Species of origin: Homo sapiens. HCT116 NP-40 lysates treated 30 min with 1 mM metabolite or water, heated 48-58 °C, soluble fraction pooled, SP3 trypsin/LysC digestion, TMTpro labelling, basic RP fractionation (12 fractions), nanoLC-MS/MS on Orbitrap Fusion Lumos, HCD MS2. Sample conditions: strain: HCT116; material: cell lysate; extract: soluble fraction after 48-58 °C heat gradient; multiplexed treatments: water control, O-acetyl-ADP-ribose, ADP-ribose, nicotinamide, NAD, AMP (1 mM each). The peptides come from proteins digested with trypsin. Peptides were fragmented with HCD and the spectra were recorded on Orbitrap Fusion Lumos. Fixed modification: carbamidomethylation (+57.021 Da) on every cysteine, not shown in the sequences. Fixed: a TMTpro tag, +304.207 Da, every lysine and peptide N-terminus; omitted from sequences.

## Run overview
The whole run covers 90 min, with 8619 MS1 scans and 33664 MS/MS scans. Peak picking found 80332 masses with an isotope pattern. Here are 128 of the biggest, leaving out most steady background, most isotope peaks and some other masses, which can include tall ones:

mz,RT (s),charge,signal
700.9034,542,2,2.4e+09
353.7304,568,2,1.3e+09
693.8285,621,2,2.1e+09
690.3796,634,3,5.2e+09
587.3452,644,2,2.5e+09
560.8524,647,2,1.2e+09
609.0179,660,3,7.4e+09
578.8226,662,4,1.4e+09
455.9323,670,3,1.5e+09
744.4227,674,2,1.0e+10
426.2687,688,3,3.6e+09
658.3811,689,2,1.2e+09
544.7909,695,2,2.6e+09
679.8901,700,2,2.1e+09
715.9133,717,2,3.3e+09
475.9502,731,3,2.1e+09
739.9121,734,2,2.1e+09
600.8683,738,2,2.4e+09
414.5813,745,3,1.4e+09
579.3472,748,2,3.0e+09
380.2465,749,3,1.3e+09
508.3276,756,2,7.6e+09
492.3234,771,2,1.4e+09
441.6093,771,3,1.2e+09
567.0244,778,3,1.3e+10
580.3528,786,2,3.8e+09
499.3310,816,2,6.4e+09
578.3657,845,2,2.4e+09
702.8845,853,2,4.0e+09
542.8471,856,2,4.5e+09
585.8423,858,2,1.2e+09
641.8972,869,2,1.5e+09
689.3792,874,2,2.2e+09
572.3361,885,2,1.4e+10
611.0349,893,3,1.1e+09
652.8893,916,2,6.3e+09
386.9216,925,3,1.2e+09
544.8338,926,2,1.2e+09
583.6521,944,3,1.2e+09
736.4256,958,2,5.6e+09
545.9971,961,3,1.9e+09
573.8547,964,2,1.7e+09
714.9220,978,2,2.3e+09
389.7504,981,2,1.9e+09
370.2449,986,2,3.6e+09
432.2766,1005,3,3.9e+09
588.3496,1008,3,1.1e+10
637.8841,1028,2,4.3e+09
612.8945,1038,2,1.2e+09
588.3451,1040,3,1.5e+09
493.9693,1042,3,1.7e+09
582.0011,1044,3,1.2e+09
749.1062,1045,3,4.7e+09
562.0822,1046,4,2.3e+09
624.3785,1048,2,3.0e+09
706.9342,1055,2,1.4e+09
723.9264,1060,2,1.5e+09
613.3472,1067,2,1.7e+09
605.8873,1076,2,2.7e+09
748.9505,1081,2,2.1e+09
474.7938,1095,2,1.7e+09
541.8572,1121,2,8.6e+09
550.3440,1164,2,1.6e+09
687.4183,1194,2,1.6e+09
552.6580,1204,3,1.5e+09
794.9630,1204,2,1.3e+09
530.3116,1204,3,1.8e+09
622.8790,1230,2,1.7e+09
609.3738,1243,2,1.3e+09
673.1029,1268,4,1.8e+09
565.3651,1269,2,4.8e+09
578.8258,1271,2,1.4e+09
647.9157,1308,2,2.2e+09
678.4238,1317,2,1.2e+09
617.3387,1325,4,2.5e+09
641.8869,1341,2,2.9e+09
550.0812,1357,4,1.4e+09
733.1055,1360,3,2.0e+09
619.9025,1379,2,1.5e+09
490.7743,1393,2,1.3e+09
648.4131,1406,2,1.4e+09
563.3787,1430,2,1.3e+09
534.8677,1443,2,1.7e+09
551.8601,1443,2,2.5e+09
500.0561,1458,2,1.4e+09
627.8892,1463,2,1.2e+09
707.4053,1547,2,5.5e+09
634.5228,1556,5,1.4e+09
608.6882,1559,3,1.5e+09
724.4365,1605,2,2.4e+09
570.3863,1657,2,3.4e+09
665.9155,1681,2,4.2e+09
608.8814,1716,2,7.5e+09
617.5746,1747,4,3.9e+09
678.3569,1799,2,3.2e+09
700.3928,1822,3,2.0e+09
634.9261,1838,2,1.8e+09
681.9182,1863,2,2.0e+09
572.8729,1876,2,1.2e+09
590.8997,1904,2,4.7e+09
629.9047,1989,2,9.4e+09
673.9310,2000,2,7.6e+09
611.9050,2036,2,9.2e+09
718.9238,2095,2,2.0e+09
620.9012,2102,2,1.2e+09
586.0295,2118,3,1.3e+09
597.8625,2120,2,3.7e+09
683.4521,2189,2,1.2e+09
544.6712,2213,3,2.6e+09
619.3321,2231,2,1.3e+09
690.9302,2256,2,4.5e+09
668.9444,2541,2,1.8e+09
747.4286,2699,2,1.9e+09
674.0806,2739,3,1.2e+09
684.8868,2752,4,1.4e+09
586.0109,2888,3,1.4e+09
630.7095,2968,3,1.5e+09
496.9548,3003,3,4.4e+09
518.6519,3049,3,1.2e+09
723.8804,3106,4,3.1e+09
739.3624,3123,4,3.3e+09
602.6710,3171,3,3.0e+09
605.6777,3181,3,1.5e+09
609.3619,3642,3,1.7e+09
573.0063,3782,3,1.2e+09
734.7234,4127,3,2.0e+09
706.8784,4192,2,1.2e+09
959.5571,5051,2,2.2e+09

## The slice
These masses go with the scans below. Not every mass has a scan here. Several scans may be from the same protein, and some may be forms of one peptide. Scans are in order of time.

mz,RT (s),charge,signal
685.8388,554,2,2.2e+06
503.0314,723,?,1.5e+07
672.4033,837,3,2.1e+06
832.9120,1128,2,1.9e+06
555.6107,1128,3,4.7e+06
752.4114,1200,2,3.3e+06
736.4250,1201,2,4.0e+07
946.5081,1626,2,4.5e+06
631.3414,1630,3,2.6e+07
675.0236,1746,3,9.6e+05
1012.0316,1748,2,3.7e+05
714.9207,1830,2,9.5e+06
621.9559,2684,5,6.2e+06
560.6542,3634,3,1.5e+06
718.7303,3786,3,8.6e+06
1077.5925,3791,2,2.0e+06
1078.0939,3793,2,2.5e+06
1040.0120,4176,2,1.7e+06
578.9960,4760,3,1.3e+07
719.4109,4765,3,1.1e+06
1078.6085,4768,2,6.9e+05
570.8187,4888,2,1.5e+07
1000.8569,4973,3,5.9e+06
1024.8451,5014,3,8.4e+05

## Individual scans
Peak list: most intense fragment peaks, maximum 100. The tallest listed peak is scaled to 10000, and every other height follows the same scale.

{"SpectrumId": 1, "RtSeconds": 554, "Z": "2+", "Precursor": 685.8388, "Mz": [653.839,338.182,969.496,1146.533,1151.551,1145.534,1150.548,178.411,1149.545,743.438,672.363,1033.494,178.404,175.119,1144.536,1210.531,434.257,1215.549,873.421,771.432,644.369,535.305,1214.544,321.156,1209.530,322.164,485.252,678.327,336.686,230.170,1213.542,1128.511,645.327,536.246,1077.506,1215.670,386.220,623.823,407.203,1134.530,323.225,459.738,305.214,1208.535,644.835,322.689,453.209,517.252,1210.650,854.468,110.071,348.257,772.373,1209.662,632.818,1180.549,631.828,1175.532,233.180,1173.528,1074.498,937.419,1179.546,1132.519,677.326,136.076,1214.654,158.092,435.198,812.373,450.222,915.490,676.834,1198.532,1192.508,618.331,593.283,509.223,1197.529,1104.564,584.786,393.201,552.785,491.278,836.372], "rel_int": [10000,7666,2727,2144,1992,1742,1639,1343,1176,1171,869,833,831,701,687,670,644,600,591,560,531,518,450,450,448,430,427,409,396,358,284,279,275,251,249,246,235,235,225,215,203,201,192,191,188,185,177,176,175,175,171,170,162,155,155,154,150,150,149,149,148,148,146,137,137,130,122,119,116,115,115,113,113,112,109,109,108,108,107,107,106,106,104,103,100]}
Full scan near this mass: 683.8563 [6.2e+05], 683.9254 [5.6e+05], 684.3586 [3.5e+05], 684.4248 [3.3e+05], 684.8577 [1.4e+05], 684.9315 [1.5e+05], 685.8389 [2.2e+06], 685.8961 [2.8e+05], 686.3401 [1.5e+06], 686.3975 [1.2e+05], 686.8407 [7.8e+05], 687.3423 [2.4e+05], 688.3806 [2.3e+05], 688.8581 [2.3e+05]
Rank 1: ETHVM[+15.9949]DYR (confident, 99%)
From: Proteasome activator complex subunit 2 (PSME2, Q9UL46)
Fragment annotation: 110.071 is imm H; 136.076 is imm Y; 158.092 is y1-NH3+; 175.119 is y1+; 305.214 is tag ion; 321.156 is y2-NH3+; 338.182 is y2+; 386.220 is b4++; 434.257 is b1+; 435.198 is y3-H2O+; 453.209 is y3+; 459.738 is b5++; 517.252 is b6++; 535.305 is b2+; 536.246 is y4-CH4SO+; 644.369 is a3+; 653.839 is p-CH4SO++; 672.363 is b3+; 676.834 is p-H2O++; 677.326 is p-NH3++; 743.438 is a4+; 771.432 is b4+; 772.373 is y6-CH4SO+; 836.372 is y6+; 854.468 is b5-CH4SO+; 873.421 is y7-CH4SO+; 937.419 is y7+; 969.496 is b6-CH4SO+; 1033.494 is b6+

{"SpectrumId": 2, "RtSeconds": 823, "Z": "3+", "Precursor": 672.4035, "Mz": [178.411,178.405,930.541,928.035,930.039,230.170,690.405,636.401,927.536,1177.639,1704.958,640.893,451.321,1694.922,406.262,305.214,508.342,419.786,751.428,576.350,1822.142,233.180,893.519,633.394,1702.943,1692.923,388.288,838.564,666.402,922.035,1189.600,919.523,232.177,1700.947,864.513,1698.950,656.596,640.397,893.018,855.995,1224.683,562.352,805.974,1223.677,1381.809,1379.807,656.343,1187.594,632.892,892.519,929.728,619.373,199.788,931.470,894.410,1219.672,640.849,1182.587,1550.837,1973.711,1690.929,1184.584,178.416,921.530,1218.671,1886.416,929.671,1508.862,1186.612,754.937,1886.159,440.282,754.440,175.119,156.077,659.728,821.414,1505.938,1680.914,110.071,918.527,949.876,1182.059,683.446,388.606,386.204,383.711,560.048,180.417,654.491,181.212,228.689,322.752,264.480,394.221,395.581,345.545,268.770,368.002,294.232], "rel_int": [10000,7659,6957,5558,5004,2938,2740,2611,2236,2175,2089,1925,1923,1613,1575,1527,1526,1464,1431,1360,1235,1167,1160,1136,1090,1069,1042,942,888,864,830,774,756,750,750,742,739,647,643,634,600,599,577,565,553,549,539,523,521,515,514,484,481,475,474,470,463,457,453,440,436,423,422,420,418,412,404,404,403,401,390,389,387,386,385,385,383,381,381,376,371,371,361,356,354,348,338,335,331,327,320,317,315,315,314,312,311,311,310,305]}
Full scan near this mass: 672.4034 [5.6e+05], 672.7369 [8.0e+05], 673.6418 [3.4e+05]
Rank 1: TKPSELDQGK (confident, 99%)
From: Rab-like protein 2A (RABL2A, Q9UBK7) (or a close relative)
Fragment annotation: 305.214 is tag ion; 406.262 is b1+; 419.786 is b2++; 451.321 is y1+; 508.342 is y2+; 576.350 is b5++; 619.373 is y3-NH3+; 632.892 is b6++; 636.401 is y3+; 666.402 is p-H2O+++; 690.405 is b7++; 751.428 is y4+; 754.440 is b8++; 754.937 is b8++ 13C; 838.564 is b2+; 864.513 is y5+; 1177.639 is y8+; 1379.807 is b7+

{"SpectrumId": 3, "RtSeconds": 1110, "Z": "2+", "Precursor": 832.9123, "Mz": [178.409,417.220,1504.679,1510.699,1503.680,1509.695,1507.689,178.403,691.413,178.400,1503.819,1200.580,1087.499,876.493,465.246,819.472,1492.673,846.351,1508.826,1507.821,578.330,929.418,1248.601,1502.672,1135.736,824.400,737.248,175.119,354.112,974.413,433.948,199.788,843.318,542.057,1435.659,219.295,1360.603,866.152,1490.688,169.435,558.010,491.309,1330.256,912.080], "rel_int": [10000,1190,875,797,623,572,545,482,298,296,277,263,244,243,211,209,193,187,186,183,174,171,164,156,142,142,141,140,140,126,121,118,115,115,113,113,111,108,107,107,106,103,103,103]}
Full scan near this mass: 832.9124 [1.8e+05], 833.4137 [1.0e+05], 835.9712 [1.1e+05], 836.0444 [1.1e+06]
Rank 1: CLLQGPCDAGNR (confident, 99%)
From: Protein unc-45 homolog A (UNC45A, Q9H3U1)
Fragment annotation: 175.119 is y1+; 417.220 is y4+; 465.246 is b1+; 578.330 is b2+; 691.413 is b3+; 819.472 is b4+; 824.400 is p-NH3++; 846.351 is y8+; 876.493 is b5+; 974.413 is y9+; 1087.499 is y10+; 1200.580 is y11+; 1248.601 is b8+

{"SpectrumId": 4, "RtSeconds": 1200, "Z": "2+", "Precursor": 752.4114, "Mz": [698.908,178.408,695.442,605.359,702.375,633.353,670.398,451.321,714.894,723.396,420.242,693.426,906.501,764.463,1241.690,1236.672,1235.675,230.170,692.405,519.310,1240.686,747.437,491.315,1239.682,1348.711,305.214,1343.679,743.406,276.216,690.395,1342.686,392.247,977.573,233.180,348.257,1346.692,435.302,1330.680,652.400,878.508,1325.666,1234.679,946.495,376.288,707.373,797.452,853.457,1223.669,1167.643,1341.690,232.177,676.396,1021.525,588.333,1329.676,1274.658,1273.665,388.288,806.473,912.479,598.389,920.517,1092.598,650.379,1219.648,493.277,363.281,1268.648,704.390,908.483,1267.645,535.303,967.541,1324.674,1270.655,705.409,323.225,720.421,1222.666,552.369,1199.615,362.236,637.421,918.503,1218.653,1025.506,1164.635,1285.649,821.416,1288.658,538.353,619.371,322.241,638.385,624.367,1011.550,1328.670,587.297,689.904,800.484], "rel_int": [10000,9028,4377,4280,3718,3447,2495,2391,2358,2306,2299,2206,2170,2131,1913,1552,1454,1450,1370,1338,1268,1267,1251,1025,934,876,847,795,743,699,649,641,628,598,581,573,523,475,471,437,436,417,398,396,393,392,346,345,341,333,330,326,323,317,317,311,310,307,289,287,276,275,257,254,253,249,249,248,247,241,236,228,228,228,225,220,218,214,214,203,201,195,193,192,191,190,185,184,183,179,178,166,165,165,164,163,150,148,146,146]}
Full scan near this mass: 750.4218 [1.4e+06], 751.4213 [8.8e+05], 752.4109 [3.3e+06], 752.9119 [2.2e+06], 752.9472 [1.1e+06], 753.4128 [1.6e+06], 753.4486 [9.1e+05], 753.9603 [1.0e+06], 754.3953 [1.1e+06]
Rank 1: GMVDNMTK (fairly confident, 85%)
From: Leukocyte elastase inhibitor (SERPINB1, P30740)
Fragment annotation: 305.214 is tag ion; 362.236 is b1+; 451.321 is y1+; 493.277 is b2+; 552.369 is y2+; 707.373 is b4+; 743.406 is p-H2O++; 797.452 is y4+; 821.416 is b5+; 912.479 is y5+; 1011.550 is y6+

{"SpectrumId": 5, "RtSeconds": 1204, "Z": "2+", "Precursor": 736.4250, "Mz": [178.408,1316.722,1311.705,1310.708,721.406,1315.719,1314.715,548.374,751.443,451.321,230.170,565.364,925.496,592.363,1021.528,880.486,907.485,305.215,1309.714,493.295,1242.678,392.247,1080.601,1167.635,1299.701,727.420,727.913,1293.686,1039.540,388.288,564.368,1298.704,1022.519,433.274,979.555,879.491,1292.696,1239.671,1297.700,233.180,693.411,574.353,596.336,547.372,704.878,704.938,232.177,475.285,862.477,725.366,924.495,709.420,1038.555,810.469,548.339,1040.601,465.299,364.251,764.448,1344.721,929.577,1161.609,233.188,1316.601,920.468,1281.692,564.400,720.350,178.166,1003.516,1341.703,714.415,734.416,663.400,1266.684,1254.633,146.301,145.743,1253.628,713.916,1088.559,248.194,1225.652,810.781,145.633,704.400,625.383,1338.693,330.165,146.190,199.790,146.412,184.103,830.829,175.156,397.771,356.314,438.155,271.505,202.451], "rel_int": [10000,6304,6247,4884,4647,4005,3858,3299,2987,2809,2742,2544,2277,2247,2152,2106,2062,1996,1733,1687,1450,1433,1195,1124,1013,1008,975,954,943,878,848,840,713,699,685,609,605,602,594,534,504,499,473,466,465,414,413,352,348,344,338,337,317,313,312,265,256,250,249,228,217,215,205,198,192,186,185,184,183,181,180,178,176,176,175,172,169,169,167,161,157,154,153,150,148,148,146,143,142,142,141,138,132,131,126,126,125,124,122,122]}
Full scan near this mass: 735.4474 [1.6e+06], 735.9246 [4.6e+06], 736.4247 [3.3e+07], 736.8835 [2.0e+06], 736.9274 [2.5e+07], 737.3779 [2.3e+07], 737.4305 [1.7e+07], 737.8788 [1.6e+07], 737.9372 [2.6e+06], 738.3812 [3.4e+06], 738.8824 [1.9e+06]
Rank 1: STVEWNK (confident, 99%)
From: eIF5-mimic protein 2 (BZW1, Q7L1Q6)
Fragment annotation: 305.215 is tag ion; 330.165 is internal-TVE; 364.251 is a1+; 392.247 is b1+; 451.321 is y1+; 465.299 is a2+; 475.285 is b2-H2O+; 493.295 is b2+; 548.339 is y2-NH3+; 564.368 is a3+; 565.364 is y2+; 574.353 is b3-H2O+; 592.363 is b3+; 693.411 is a4+; 721.406 is b4+; 727.420 is p-H2O++; 727.913 is p-NH3++; 734.416 is y3-NH3+; 751.443 is y3+; 862.477 is y4-H2O+; 879.491 is a5+; 880.486 is y4+; 907.485 is b5+; 979.555 is y5+; 1003.516 is b6-H2O+; 1021.528 is b6+; 1080.601 is y6+

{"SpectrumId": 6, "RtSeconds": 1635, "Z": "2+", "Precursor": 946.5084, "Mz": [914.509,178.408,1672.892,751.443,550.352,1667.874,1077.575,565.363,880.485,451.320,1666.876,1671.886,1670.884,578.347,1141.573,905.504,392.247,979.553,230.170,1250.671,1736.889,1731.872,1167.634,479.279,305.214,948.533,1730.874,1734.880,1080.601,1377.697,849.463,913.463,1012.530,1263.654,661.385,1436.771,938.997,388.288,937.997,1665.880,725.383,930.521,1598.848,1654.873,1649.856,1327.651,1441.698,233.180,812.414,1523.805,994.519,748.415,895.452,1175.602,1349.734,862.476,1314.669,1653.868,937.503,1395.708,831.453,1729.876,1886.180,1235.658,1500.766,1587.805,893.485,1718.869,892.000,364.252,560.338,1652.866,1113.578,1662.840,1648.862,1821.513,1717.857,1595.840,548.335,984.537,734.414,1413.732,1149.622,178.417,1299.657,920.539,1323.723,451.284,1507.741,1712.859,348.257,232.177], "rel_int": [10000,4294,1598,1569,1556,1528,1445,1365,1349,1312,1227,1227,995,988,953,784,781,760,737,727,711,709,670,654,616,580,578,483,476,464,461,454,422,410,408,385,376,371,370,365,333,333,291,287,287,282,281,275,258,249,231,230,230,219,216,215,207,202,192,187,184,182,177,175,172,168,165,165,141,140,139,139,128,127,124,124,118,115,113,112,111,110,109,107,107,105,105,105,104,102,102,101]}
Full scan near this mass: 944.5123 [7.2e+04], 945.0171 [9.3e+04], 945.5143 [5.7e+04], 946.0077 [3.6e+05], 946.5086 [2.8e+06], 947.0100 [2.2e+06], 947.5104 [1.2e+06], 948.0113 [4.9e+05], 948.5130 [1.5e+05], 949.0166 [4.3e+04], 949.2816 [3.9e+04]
Relative to scan 5, this peptide measures about 420.17 Da heavier. Recurring here: scan 5's b1+, y1+, y2+, y3+, y4+, y5+ and y6+. Moved by the same mass: scan 5's b2+ to 913.463 (b6+ here), b3+ to 1012.530 (b7+ here), b4+ to 1141.573 (b8+ here), b5+ to 1327.651 (b9+ here), b6+ to 1441.698 (b10+ here).
Rank 1: SSVM[+15.9949]STVEWNK (confident, 99%)
From: eIF5-mimic protein 2 (BZW1, Q7L1Q6)
Fragment annotation: 305.214 is tag ion; 364.252 is a1+; 392.247 is b1+; 451.284 is a2+; 451.320 is y1+; 479.279 is b2+; 548.335 is y2-NH3+; 550.352 is a3+; 560.338 is b3-H2O+; 565.363 is y2+; 578.347 is b3+; 661.385 is b4-CH4SO+; 725.383 is b4+; 734.414 is y3-NH3+; 748.415 is b5-CH4SO+; 751.443 is y3+; 812.414 is b5+; 849.463 is b6-CH4SO+; 862.476 is y4-H2O+; 880.485 is y4+; 895.452 is b6-H2O+; 913.463 is b6+; 914.509 is p-CH4SO++; 937.503 is p-H2O++; 937.997 is p-NH3++; 948.533 is b7-CH4SO+; 979.553 is y5+; 984.537 is a7+; 994.519 is b7-H2O+; 1012.530 is b7+; 1077.575 is b8-CH4SO+; 1080.601 is y6+; 1113.578 is a8+; 1141.573 is b8+; 1149.622 is y7-H2O+; 1167.634 is y7+; 1250.671 is y8-CH4SO+; 1263.654 is b9-CH4SO+; 1299.657 is a9+; 1314.669 is y8+; 1327.651 is b9+; 1349.734 is y9-CH4SO+; 1377.697 is b10-CH4SO+; 1413.732 is y9+; 1436.771 is y10-CH4SO+; 1441.698 is b10+; 1500.766 is y10+

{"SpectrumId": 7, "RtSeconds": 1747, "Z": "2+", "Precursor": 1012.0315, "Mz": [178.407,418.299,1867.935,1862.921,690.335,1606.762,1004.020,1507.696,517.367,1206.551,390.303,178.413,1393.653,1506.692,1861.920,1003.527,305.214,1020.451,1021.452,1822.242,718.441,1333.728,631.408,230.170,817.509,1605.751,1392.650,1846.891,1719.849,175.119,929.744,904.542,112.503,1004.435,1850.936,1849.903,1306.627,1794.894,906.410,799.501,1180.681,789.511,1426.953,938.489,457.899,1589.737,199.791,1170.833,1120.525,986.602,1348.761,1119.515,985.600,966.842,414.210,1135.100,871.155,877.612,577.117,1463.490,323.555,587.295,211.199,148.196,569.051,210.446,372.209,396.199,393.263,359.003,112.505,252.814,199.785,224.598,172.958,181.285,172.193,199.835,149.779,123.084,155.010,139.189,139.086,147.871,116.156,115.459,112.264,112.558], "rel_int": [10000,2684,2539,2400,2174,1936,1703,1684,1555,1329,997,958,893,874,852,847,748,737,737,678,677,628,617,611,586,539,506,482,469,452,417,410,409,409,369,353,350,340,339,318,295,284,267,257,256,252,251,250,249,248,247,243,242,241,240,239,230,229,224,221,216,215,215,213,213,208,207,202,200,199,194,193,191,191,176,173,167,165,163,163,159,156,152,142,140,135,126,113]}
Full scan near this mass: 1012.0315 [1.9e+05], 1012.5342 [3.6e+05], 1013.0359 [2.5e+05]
Rank 1: LVNSVSVNTDCVQQR (confident, 99%)
From: NEDD4-binding protein 2 (N4BP2, Q86UW6)
Fragment annotation: 175.119 is y1+; 305.214 is tag ion; 390.303 is a1+; 414.210 is y3-NH3+; 418.299 is b1+; 517.367 is b2+; 631.408 is b3+; 690.335 is y5+; 718.441 is b4+; 789.511 is a5+; 799.501 is b5-H2O+; 817.509 is b5+; 904.542 is b6+; 906.410 is y7+; 985.600 is b7-H2O+; 986.602 is b7-H2O+ 13C; 1020.451 is y8+; 1021.452 is y8+ 13C; 1119.515 is y9+; 1120.525 is y9+ 13C; 1206.551 is y10+; 1333.728 is b10+; 1392.650 is y12+; 1506.692 is y13+; 1605.751 is y14+

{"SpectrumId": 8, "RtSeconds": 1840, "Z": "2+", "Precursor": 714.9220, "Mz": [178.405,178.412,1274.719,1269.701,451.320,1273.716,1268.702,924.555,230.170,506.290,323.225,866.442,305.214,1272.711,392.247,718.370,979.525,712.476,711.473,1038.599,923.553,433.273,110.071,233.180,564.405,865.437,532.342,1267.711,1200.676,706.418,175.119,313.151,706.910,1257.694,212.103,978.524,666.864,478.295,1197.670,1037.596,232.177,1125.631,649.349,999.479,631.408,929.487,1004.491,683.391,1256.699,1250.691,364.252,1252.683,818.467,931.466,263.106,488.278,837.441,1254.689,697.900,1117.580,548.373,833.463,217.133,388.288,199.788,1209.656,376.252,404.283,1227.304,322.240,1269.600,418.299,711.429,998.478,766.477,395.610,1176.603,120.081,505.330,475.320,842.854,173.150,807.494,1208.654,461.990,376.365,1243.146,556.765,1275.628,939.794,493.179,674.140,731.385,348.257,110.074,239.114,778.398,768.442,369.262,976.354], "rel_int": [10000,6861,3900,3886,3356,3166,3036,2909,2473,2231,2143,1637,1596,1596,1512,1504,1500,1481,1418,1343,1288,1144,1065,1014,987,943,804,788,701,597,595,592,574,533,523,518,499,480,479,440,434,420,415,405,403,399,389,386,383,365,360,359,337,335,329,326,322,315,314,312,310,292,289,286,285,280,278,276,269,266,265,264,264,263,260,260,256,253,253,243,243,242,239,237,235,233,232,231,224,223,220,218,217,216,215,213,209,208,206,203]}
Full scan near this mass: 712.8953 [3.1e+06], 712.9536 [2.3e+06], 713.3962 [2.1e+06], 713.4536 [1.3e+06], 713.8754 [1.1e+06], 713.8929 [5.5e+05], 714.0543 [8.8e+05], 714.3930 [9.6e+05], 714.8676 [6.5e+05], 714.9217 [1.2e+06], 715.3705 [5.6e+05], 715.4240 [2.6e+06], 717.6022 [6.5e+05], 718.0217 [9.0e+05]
Rank 1: SNPDFLK (fairly confident, 90%)
From: Myosin phosphatase Rho-interacting protein (MPRIP, Q6WCQ1)
Fragment annotation: 120.081 is imm F; 305.214 is tag ion; 364.252 is a1+; 392.247 is b1+; 451.320 is y1+; 478.295 is a2+; 488.278 is b2-H2O+; 506.290 is b2+; 564.405 is y2+; 711.473 is y3+; 718.370 is b4+; 837.441 is a5+; 865.437 is b5+; 923.553 is y5+; 978.524 is b6+; 1037.596 is y6+

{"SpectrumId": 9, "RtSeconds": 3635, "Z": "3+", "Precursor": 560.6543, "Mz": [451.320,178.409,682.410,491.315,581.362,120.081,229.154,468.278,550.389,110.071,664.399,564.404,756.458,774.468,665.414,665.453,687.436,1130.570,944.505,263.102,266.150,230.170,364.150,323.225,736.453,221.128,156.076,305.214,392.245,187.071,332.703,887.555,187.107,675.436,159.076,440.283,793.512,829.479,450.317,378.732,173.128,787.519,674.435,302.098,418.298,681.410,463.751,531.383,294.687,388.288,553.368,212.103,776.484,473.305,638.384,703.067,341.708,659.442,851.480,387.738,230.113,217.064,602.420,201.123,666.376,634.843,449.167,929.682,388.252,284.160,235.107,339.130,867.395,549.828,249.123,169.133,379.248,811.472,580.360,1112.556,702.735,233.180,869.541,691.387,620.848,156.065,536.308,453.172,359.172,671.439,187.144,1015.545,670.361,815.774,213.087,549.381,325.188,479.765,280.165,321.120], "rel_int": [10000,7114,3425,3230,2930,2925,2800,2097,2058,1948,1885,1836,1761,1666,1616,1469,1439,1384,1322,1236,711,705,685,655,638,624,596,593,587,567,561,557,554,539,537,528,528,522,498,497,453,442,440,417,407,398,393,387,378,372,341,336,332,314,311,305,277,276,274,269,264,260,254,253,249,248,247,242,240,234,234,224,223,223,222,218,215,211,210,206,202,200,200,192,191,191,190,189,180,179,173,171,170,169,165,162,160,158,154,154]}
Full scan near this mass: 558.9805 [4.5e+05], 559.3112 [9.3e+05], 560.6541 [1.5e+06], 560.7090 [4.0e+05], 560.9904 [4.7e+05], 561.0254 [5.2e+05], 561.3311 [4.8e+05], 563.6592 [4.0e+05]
Rank 1: YLTFDADVK (confident, 99%)
From: Protein unc-45 homolog A (UNC45A, Q9H3U1)
Fragment annotation: 120.081 is imm F; 159.076 is internal-DA-CO; 187.071 is internal-DA; 221.128 is internal-TF-CO; 235.107 is internal-FD-CO; 249.123 is internal-TF; 263.102 is internal-FD; 302.098 is internal-DAD; 305.214 is tag ion; 364.150 is internal-TFD; 440.283 is a1+; 449.167 is internal-FDAD; 451.320 is y1+; 468.278 is b1+; 550.389 is y2+; 553.368 is a2+; 581.362 is b2+; 664.399 is b3-H2O+; 665.414 is y3+; 682.410 is b3+; 736.453 is y4+; 811.472 is b4-H2O+; 829.479 is b4+; 851.480 is y5+; 944.505 is b5+; 1015.545 is b6+; 1112.556 is b7-H2O+; 1130.570 is b7+

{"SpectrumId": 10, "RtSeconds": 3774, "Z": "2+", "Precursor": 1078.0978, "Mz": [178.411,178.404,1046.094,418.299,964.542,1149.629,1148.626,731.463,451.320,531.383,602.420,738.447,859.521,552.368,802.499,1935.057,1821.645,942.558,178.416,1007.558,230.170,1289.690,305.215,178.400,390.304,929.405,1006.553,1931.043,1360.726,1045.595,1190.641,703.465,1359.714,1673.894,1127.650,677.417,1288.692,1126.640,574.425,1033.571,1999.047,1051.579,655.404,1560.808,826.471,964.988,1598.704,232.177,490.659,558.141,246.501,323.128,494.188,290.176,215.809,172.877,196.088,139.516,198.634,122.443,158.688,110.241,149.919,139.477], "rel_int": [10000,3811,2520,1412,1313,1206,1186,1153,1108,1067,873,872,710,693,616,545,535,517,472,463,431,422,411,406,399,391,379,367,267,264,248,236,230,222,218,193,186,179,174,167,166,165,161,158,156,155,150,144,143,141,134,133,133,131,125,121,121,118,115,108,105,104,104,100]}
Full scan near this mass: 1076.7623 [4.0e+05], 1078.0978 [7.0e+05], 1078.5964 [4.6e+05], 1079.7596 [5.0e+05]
Rank 1: LLAEAGM[+15.9949]PSPEWTK isolated at M+1 (confident, 99%)
From: Pseudouridylate synthase TRUB1 (TRUB1, Q8WWH5)
Fragment annotation: 305.215 is tag ion; 390.304 is a1+; 418.299 is b1+; 451.320 is y1+; 531.383 is b2+; 552.368 is y2+; 574.425 is a3+; 602.420 is b3+; 703.465 is a4+; 731.463 is b4+; 738.447 is y3+; 802.499 is b5+; 859.521 is b6+; 942.558 is b7-CH4SO+; 964.542 is y5+; 1006.553 is b7+; 1007.558 is b7+ 13C; 1033.571 is y6-H2O+; 1045.595 is p-CH4SO++; 1046.094 is p-CH4SO++ 13C; 1051.579 is y6+; 1126.640 is b9-CH4SO+; 1127.650 is b9-CH4SO+ 13C; 1148.626 is y7+; 1149.629 is y7+ 13C; 1190.641 is b9+; 1288.692 is y9-CH4SO+; 1289.690 is y9-CH4SO+ 13C; 1359.714 is y10-CH4SO+; 1360.726 is y10-CH4SO+ 13C

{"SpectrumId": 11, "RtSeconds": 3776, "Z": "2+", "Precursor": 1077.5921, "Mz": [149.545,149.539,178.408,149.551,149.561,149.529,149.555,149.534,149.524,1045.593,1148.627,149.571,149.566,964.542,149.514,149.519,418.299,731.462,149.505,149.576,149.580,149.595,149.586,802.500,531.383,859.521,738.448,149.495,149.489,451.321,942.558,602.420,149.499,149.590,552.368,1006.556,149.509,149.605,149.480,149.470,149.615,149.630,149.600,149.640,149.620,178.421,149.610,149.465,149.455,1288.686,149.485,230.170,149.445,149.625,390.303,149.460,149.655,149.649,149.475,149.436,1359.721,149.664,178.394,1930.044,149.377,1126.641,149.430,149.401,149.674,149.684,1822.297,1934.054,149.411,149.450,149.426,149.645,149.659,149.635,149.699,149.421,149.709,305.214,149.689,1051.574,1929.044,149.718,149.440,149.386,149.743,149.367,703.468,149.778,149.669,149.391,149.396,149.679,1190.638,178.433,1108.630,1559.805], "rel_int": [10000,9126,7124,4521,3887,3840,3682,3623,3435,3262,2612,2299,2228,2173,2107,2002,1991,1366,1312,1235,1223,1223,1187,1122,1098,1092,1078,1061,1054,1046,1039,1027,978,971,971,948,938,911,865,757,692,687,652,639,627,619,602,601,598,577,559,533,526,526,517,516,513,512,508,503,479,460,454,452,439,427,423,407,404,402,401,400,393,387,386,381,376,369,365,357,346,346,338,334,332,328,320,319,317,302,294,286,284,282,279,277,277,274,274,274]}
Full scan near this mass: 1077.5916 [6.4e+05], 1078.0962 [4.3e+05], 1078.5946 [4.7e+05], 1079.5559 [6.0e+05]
Rank 1: LLAEAGM[+15.9949]PSPEWTK (fairly confident, 90%)
From: Pseudouridylate synthase TRUB1 (TRUB1, Q8WWH5)
Fragment annotation: 305.214 is tag ion; 390.303 is a1+; 418.299 is b1+; 451.321 is y1+; 531.383 is b2+; 552.368 is y2+; 602.420 is b3+; 703.468 is a4+; 731.462 is b4+; 738.448 is y3+; 802.500 is b5+; 859.521 is b6+; 942.558 is b7-CH4SO+; 964.542 is y5+; 1006.556 is b7+; 1045.593 is p-CH4SO++; 1051.574 is y6+; 1126.641 is b9-CH4SO+; 1148.627 is y7+; 1190.638 is b9+; 1288.686 is y9-CH4SO+; 1359.721 is y10-CH4SO+; 1559.805 is y12-CH4SO+

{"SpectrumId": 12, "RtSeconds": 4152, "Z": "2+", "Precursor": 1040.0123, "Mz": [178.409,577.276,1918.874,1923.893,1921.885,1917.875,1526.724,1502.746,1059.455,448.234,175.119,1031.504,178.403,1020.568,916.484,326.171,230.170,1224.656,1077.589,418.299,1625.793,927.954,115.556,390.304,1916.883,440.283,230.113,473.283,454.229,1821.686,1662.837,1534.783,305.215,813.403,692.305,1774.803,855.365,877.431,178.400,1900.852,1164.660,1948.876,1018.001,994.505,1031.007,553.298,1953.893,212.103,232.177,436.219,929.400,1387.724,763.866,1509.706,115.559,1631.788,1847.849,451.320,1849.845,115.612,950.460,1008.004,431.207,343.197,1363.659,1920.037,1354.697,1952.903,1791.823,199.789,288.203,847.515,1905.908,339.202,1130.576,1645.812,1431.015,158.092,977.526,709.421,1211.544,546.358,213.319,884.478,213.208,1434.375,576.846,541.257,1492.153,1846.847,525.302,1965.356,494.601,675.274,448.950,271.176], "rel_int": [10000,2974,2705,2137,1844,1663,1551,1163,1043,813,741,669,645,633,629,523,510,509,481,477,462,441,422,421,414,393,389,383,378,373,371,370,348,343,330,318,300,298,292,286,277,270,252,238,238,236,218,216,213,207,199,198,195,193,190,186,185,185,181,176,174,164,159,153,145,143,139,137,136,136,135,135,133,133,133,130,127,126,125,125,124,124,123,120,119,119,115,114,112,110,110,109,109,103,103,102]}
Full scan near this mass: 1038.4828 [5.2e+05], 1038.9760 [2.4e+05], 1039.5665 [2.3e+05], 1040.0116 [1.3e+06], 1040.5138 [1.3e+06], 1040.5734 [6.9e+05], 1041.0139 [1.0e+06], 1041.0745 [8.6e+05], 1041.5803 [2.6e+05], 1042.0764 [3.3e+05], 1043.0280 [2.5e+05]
Rank 1: QITQ[-17.0265]VYGFYDECLR (leaning, 65%)
From: Serine/threonine-protein phosphatase 2A catalytic subunit alpha isoform (PPP2CA, P67775) (or a close relative), if the peptide is right
Fragment annotation: 158.092 is y1-NH3+; 175.119 is y1+; 271.176 is y2-NH3+; 288.203 is y2+; 305.215 is tag ion; 326.171 is internal-ITQ[-17.0265]; 431.207 is y3-NH3+; 448.234 is y3+; 546.358 is b2+; 577.276 is y4+; 675.274 is y5-NH3+; 692.305 is y5+; 855.365 is y6+; 1020.568 is b6+; 1031.007 is p-H2O++; 1031.504 is p-NH3++; 1059.455 is y8+; 1077.589 is b7+; 1224.656 is b8+; 1387.724 is b9+; 1502.746 is b10+; 1631.788 is b11+; 1774.803 is b12-NH3+; 1791.823 is b12+

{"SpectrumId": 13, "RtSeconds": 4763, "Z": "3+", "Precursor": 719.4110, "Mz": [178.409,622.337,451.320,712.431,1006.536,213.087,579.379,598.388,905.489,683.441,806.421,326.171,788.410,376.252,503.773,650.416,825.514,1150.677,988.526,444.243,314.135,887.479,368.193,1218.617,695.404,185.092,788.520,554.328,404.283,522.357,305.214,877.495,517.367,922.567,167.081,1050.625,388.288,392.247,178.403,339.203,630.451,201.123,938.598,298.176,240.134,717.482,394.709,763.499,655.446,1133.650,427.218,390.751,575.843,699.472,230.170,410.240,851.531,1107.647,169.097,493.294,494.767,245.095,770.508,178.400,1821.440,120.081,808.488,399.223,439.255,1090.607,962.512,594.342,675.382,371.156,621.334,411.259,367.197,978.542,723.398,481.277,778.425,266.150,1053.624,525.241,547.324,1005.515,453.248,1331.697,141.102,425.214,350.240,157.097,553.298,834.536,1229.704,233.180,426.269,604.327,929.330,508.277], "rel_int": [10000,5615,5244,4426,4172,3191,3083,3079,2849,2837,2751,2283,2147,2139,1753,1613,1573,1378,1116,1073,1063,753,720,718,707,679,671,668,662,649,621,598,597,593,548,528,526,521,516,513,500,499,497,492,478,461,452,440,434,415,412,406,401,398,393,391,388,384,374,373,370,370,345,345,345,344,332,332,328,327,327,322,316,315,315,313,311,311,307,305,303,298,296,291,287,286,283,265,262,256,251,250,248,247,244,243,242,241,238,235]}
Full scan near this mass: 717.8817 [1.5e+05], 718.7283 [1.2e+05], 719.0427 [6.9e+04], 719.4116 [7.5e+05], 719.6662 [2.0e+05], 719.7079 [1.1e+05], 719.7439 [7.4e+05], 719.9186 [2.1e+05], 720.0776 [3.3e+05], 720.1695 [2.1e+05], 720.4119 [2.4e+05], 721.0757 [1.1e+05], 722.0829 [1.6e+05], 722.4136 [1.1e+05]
Rank 1: STEPSVTPDLLNFK (confident, 99%)
From: Myosin phosphatase Rho-interacting protein (MPRIP, Q6WCQ1)
Fragment annotation: 120.081 is imm F; 157.097 is internal-PS-CO; 167.081 is internal-PS-H2O; 185.092 is internal-PS; 201.123 is internal-VT; 213.087 is internal-PD; 298.176 is internal-VTP; 305.214 is tag ion; 314.135 is internal-EPS; 326.171 is internal-PDL; 392.247 is b1+; 427.218 is internal-TPDL; 439.255 is internal-PDLL; 451.320 is y1+; 493.294 is b2+; 553.298 is internal-PDLLN; 575.843 is y7++; 594.342 is a3+; 598.388 is y2+; 604.327 is b3-H2O+; 622.337 is b3+; 695.404 is y3-NH3+; 712.431 is y3+; 778.425 is a5+; 788.410 is b5-H2O+; 806.421 is b5+; 808.488 is y4-NH3+; 825.514 is y4+; 877.495 is a6+; 887.479 is b6-H2O+; 905.489 is b6+; 938.598 is y5+; 978.542 is a7+; 988.526 is b7-H2O+; 1006.536 is b7+; 1053.624 is y6+; 1133.650 is y7-NH3+; 1150.677 is y7+; 1218.617 is b9+; 1331.697 is b10+

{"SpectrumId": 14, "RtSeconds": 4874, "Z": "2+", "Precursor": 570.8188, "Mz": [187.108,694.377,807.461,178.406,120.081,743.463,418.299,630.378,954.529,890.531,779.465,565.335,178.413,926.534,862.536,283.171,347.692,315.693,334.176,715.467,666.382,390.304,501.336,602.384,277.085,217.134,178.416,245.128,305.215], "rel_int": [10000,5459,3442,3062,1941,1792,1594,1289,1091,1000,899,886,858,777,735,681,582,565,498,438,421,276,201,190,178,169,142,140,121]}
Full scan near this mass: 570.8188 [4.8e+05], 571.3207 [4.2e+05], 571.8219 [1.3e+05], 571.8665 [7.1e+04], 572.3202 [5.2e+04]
Rank 1: LM[+15.9949]ELFPA (confident, 99%)
From: eIF5-mimic protein 2 (BZW1, Q7L1Q6)
Fragment annotation: 120.081 is imm F; 187.108 is y2+; 217.134 is internal-FP-CO; 245.128 is internal-FP; 277.085 is internal-M[+15.9949]E; 305.215 is tag ion; 334.176 is y3+; 390.304 is a1+; 418.299 is b1+; 501.336 is b2-CH4SO+; 565.335 is b2+; 630.378 is b3-CH4SO+; 666.382 is a3+; 694.377 is b3+; 743.463 is b4-CH4SO+; 779.465 is a4+; 807.461 is b4+; 890.531 is b5-CH4SO+; 926.534 is a5+; 954.529 is b5+

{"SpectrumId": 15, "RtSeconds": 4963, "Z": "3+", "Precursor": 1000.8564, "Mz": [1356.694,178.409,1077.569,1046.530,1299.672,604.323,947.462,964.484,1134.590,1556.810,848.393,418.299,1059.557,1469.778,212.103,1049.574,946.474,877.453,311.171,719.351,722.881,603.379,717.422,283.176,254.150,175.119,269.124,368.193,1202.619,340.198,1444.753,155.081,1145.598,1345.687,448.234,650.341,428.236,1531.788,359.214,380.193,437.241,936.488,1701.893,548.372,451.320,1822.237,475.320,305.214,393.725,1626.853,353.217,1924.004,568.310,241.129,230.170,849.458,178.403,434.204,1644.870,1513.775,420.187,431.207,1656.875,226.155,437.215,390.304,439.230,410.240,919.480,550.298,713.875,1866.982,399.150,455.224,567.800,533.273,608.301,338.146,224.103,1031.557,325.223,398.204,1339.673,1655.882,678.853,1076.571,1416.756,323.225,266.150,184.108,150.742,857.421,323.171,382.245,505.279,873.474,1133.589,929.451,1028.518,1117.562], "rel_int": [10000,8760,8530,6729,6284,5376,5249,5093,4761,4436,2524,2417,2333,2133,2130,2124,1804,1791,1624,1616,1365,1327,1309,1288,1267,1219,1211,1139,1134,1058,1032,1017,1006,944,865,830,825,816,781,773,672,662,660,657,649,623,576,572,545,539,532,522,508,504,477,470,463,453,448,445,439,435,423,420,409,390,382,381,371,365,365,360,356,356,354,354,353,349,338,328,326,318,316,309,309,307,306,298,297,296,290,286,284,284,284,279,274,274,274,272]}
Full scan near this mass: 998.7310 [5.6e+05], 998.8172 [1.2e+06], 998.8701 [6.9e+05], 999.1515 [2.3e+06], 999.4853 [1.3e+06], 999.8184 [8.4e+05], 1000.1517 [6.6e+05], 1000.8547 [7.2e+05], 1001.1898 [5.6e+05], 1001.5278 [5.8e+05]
Rank 1: IGQNCSIGPNVSLGPGVVVEDGVCIR (confident, 99%)
From: Mannose-1-phosphate guanylyltransferase catalytic subunit beta (GMPPB, Q9Y5P6)
Fragment annotation: 155.081 is internal-GP; 175.119 is y1+; 184.108 is internal-PN-CO; 212.103 is internal-PN; 254.150 is internal-PGV; 269.124 is internal-GPN; 305.214 is tag ion; 311.171 is internal-PNV; 353.217 is internal-PGVV; 368.193 is internal-GPNV; 390.304 is a1+; 398.204 is internal-PNVS; 418.299 is b1+; 431.207 is y3-NH3+; 448.234 is y3+; 475.320 is b2+; 568.310 is internal-PNVSLG; 603.379 is b3+; 604.323 is y5+; 650.341 is y12++; 678.853 is y13++; 717.422 is b4+; 719.351 is y6+; 848.393 is y7+; 849.458 is a5+; 877.453 is b5+; 929.451 is y8-H2O+; 936.488 is a6+; 946.474 is b6-H2O+; 947.462 is y8+; 964.484 is b6+; 1028.518 is y9-H2O+; 1046.530 is y9+; 1049.574 is a7+; 1059.557 is b7-H2O+; 1077.569 is b7+; 1117.562 is b8-NH3+; 1134.590 is b8+; 1145.598 is y10+; 1202.619 is y11+; 1299.672 is y12+; 1339.673 is y13-NH3+; 1345.687 is b10+; 1356.694 is y13+; 1416.756 is a11+; 1444.753 is b11+; 1469.778 is y14+; 1513.775 is b12-H2O+; 1531.788 is b12+; 1556.810 is y15+; 1626.853 is b13-H2O+; 1644.870 is b13+; 1655.882 is y16+; 1656.875 is y16+ 13C; 1701.893 is b14+; 1866.982 is y18+; 1924.004 is y19+

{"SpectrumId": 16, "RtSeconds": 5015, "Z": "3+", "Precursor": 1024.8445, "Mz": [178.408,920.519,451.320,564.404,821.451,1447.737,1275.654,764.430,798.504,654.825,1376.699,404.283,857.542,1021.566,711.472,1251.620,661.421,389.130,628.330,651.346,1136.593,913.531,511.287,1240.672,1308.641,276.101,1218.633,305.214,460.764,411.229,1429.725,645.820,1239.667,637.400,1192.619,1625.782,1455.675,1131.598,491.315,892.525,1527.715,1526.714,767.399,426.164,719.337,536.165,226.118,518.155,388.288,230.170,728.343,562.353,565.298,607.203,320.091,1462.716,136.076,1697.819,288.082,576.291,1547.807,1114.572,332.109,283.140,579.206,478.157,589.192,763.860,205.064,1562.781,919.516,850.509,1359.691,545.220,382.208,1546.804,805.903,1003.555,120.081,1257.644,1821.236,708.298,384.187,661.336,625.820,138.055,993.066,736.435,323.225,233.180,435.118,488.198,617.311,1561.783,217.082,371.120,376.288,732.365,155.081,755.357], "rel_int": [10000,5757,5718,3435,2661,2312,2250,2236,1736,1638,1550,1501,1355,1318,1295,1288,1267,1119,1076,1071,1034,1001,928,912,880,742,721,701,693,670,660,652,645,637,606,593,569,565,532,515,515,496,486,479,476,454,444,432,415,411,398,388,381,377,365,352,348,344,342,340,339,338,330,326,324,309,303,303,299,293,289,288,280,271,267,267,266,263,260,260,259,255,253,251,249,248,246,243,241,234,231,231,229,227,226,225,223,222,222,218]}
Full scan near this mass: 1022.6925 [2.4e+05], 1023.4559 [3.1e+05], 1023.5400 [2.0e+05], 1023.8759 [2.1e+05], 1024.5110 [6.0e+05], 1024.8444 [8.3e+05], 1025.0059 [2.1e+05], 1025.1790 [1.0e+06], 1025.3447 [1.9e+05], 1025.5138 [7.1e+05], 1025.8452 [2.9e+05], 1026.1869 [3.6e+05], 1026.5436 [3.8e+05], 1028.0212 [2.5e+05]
Rank 1: VSCLGVTDDGM[+15.9949]AVATGSW[+31.9898]DSFLK (fairly confident, 90%)
From: Guanine nucleotide-binding protein G(I)/G(S)/G(T) subunit beta-2 (GNB2, P62879) (or a close relative)
Fragment annotation: 120.081 is imm F; 205.064 is internal-GM[+15.9949]; 217.082 is internal-TD; 276.101 is internal-GM[+15.9949]A; 288.082 is internal-DDG; 305.214 is tag ion; 320.091 is internal-DGM[+15.9949]; 332.109 is internal-TDD; 376.288 is a1+; 389.130 is internal-TDDG; 404.283 is b1+; 435.118 is internal-DDGM[+15.9949]; 451.320 is y1+; 478.157 is internal-GSW[+31.9898]D; 491.315 is b2+; 564.404 is y2+; 651.346 is b3+; 711.472 is y3+; 736.435 is a4+; 764.430 is b4+; 798.504 is y4+; 821.451 is b5+; 892.525 is a6+; 913.531 is y5+; 920.519 is b6+; 1003.555 is b7-H2O+; 1021.566 is b7+; 1114.572 is y6-NH3+; 1131.598 is y6+; 1136.593 is b8+; 1218.633 is y7+; 1251.620 is b9+; 1257.644 is y8-H2O+; 1275.654 is y8+; 1308.641 is b10+; 1376.699 is y9+; 1429.725 is y10-H2O+; 1447.737 is y10+; 1455.675 is b11+; 1462.716 is b12-CH4SO+; 1526.714 is b12+; 1527.715 is b12+ 13C; 1546.804 is y11+; 1547.807 is y11+ 13C; 1561.783 is b13-CH4SO+; 1562.781 is b13-CH4SO+ 13C; 1625.782 is b13+

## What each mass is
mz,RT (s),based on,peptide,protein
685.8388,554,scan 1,ETHVM[+15.9949]DYR,PSME2
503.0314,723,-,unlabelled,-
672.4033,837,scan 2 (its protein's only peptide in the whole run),TKPSELDQGK,RABL2A (or a close relative) (rests on one peptide)
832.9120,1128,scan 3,CLLQGPCDAGNR,UNC45A
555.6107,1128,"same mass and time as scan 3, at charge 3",CLLQGPCDAGNR,UNC45A
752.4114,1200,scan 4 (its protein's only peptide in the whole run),GMVDNMTK,SERPINB1 (rests on one peptide)
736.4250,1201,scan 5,STVEWNK,BZW1
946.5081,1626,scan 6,SSVM[+15.9949]STVEWNK,BZW1
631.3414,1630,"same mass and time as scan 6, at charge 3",SSVM[+15.9949]STVEWNK,BZW1
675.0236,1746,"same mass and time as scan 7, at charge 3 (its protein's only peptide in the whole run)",LVNSVSVNTDCVQQR,N4BP2 (rests on one peptide)
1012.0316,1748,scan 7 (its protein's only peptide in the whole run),LVNSVSVNTDCVQQR,N4BP2 (rests on one peptide)
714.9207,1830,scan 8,SNPDFLK,MPRIP
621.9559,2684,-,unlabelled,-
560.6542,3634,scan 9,YLTFDADVK,UNC45A
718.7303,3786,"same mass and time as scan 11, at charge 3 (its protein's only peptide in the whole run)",LLAEAGM[+15.9949]PSPEWTK,TRUB1 (rests on one peptide)
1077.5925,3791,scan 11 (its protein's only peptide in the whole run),LLAEAGM[+15.9949]PSPEWTK,TRUB1 (rests on one peptide)
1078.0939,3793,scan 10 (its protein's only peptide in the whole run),LLAEAGM[+15.9949]PSPEWTK isolated at M+1,TRUB1 (rests on one peptide)
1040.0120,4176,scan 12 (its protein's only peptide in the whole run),QITQ[-17.0265]VYGFYDECLR (uncertain),"PPP2CA (or a close relative), if the peptide is right (rests on one peptide)"
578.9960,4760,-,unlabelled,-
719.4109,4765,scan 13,STEPSVTPDLLNFK,MPRIP
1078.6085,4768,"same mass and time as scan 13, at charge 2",STEPSVTPDLLNFK,MPRIP
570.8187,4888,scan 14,LM[+15.9949]ELFPA,BZW1
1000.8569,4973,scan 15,IGQNCSIGPNVSLGPGVVVEDGVCIR,GMPPB
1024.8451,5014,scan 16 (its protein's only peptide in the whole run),VSCLGVTDDGM[+15.9949]AVATGSW[+31.9898]DSFLK,GNB2 (or a close relative) (rests on one peptide)

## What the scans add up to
- Scans 3 and 9: 2 peptides of Protein unc-45 homolog A (UNC45A, Q9H3U1). These scans cover residues 420-431 and 553-561 of its 944 residues.
- Scans 5, 6 and 14: 3 peptides of eIF5-mimic protein 2 (BZW1, Q7L1Q6). These scans cover residues 215-221 and 298-308 of its 419 residues.
- Scans 8 and 13: 2 peptides of Myosin phosphatase Rho-interacting protein (MPRIP, Q6WCQ1). These scans cover residues 377-390 and 993-999 of its 1025 residues.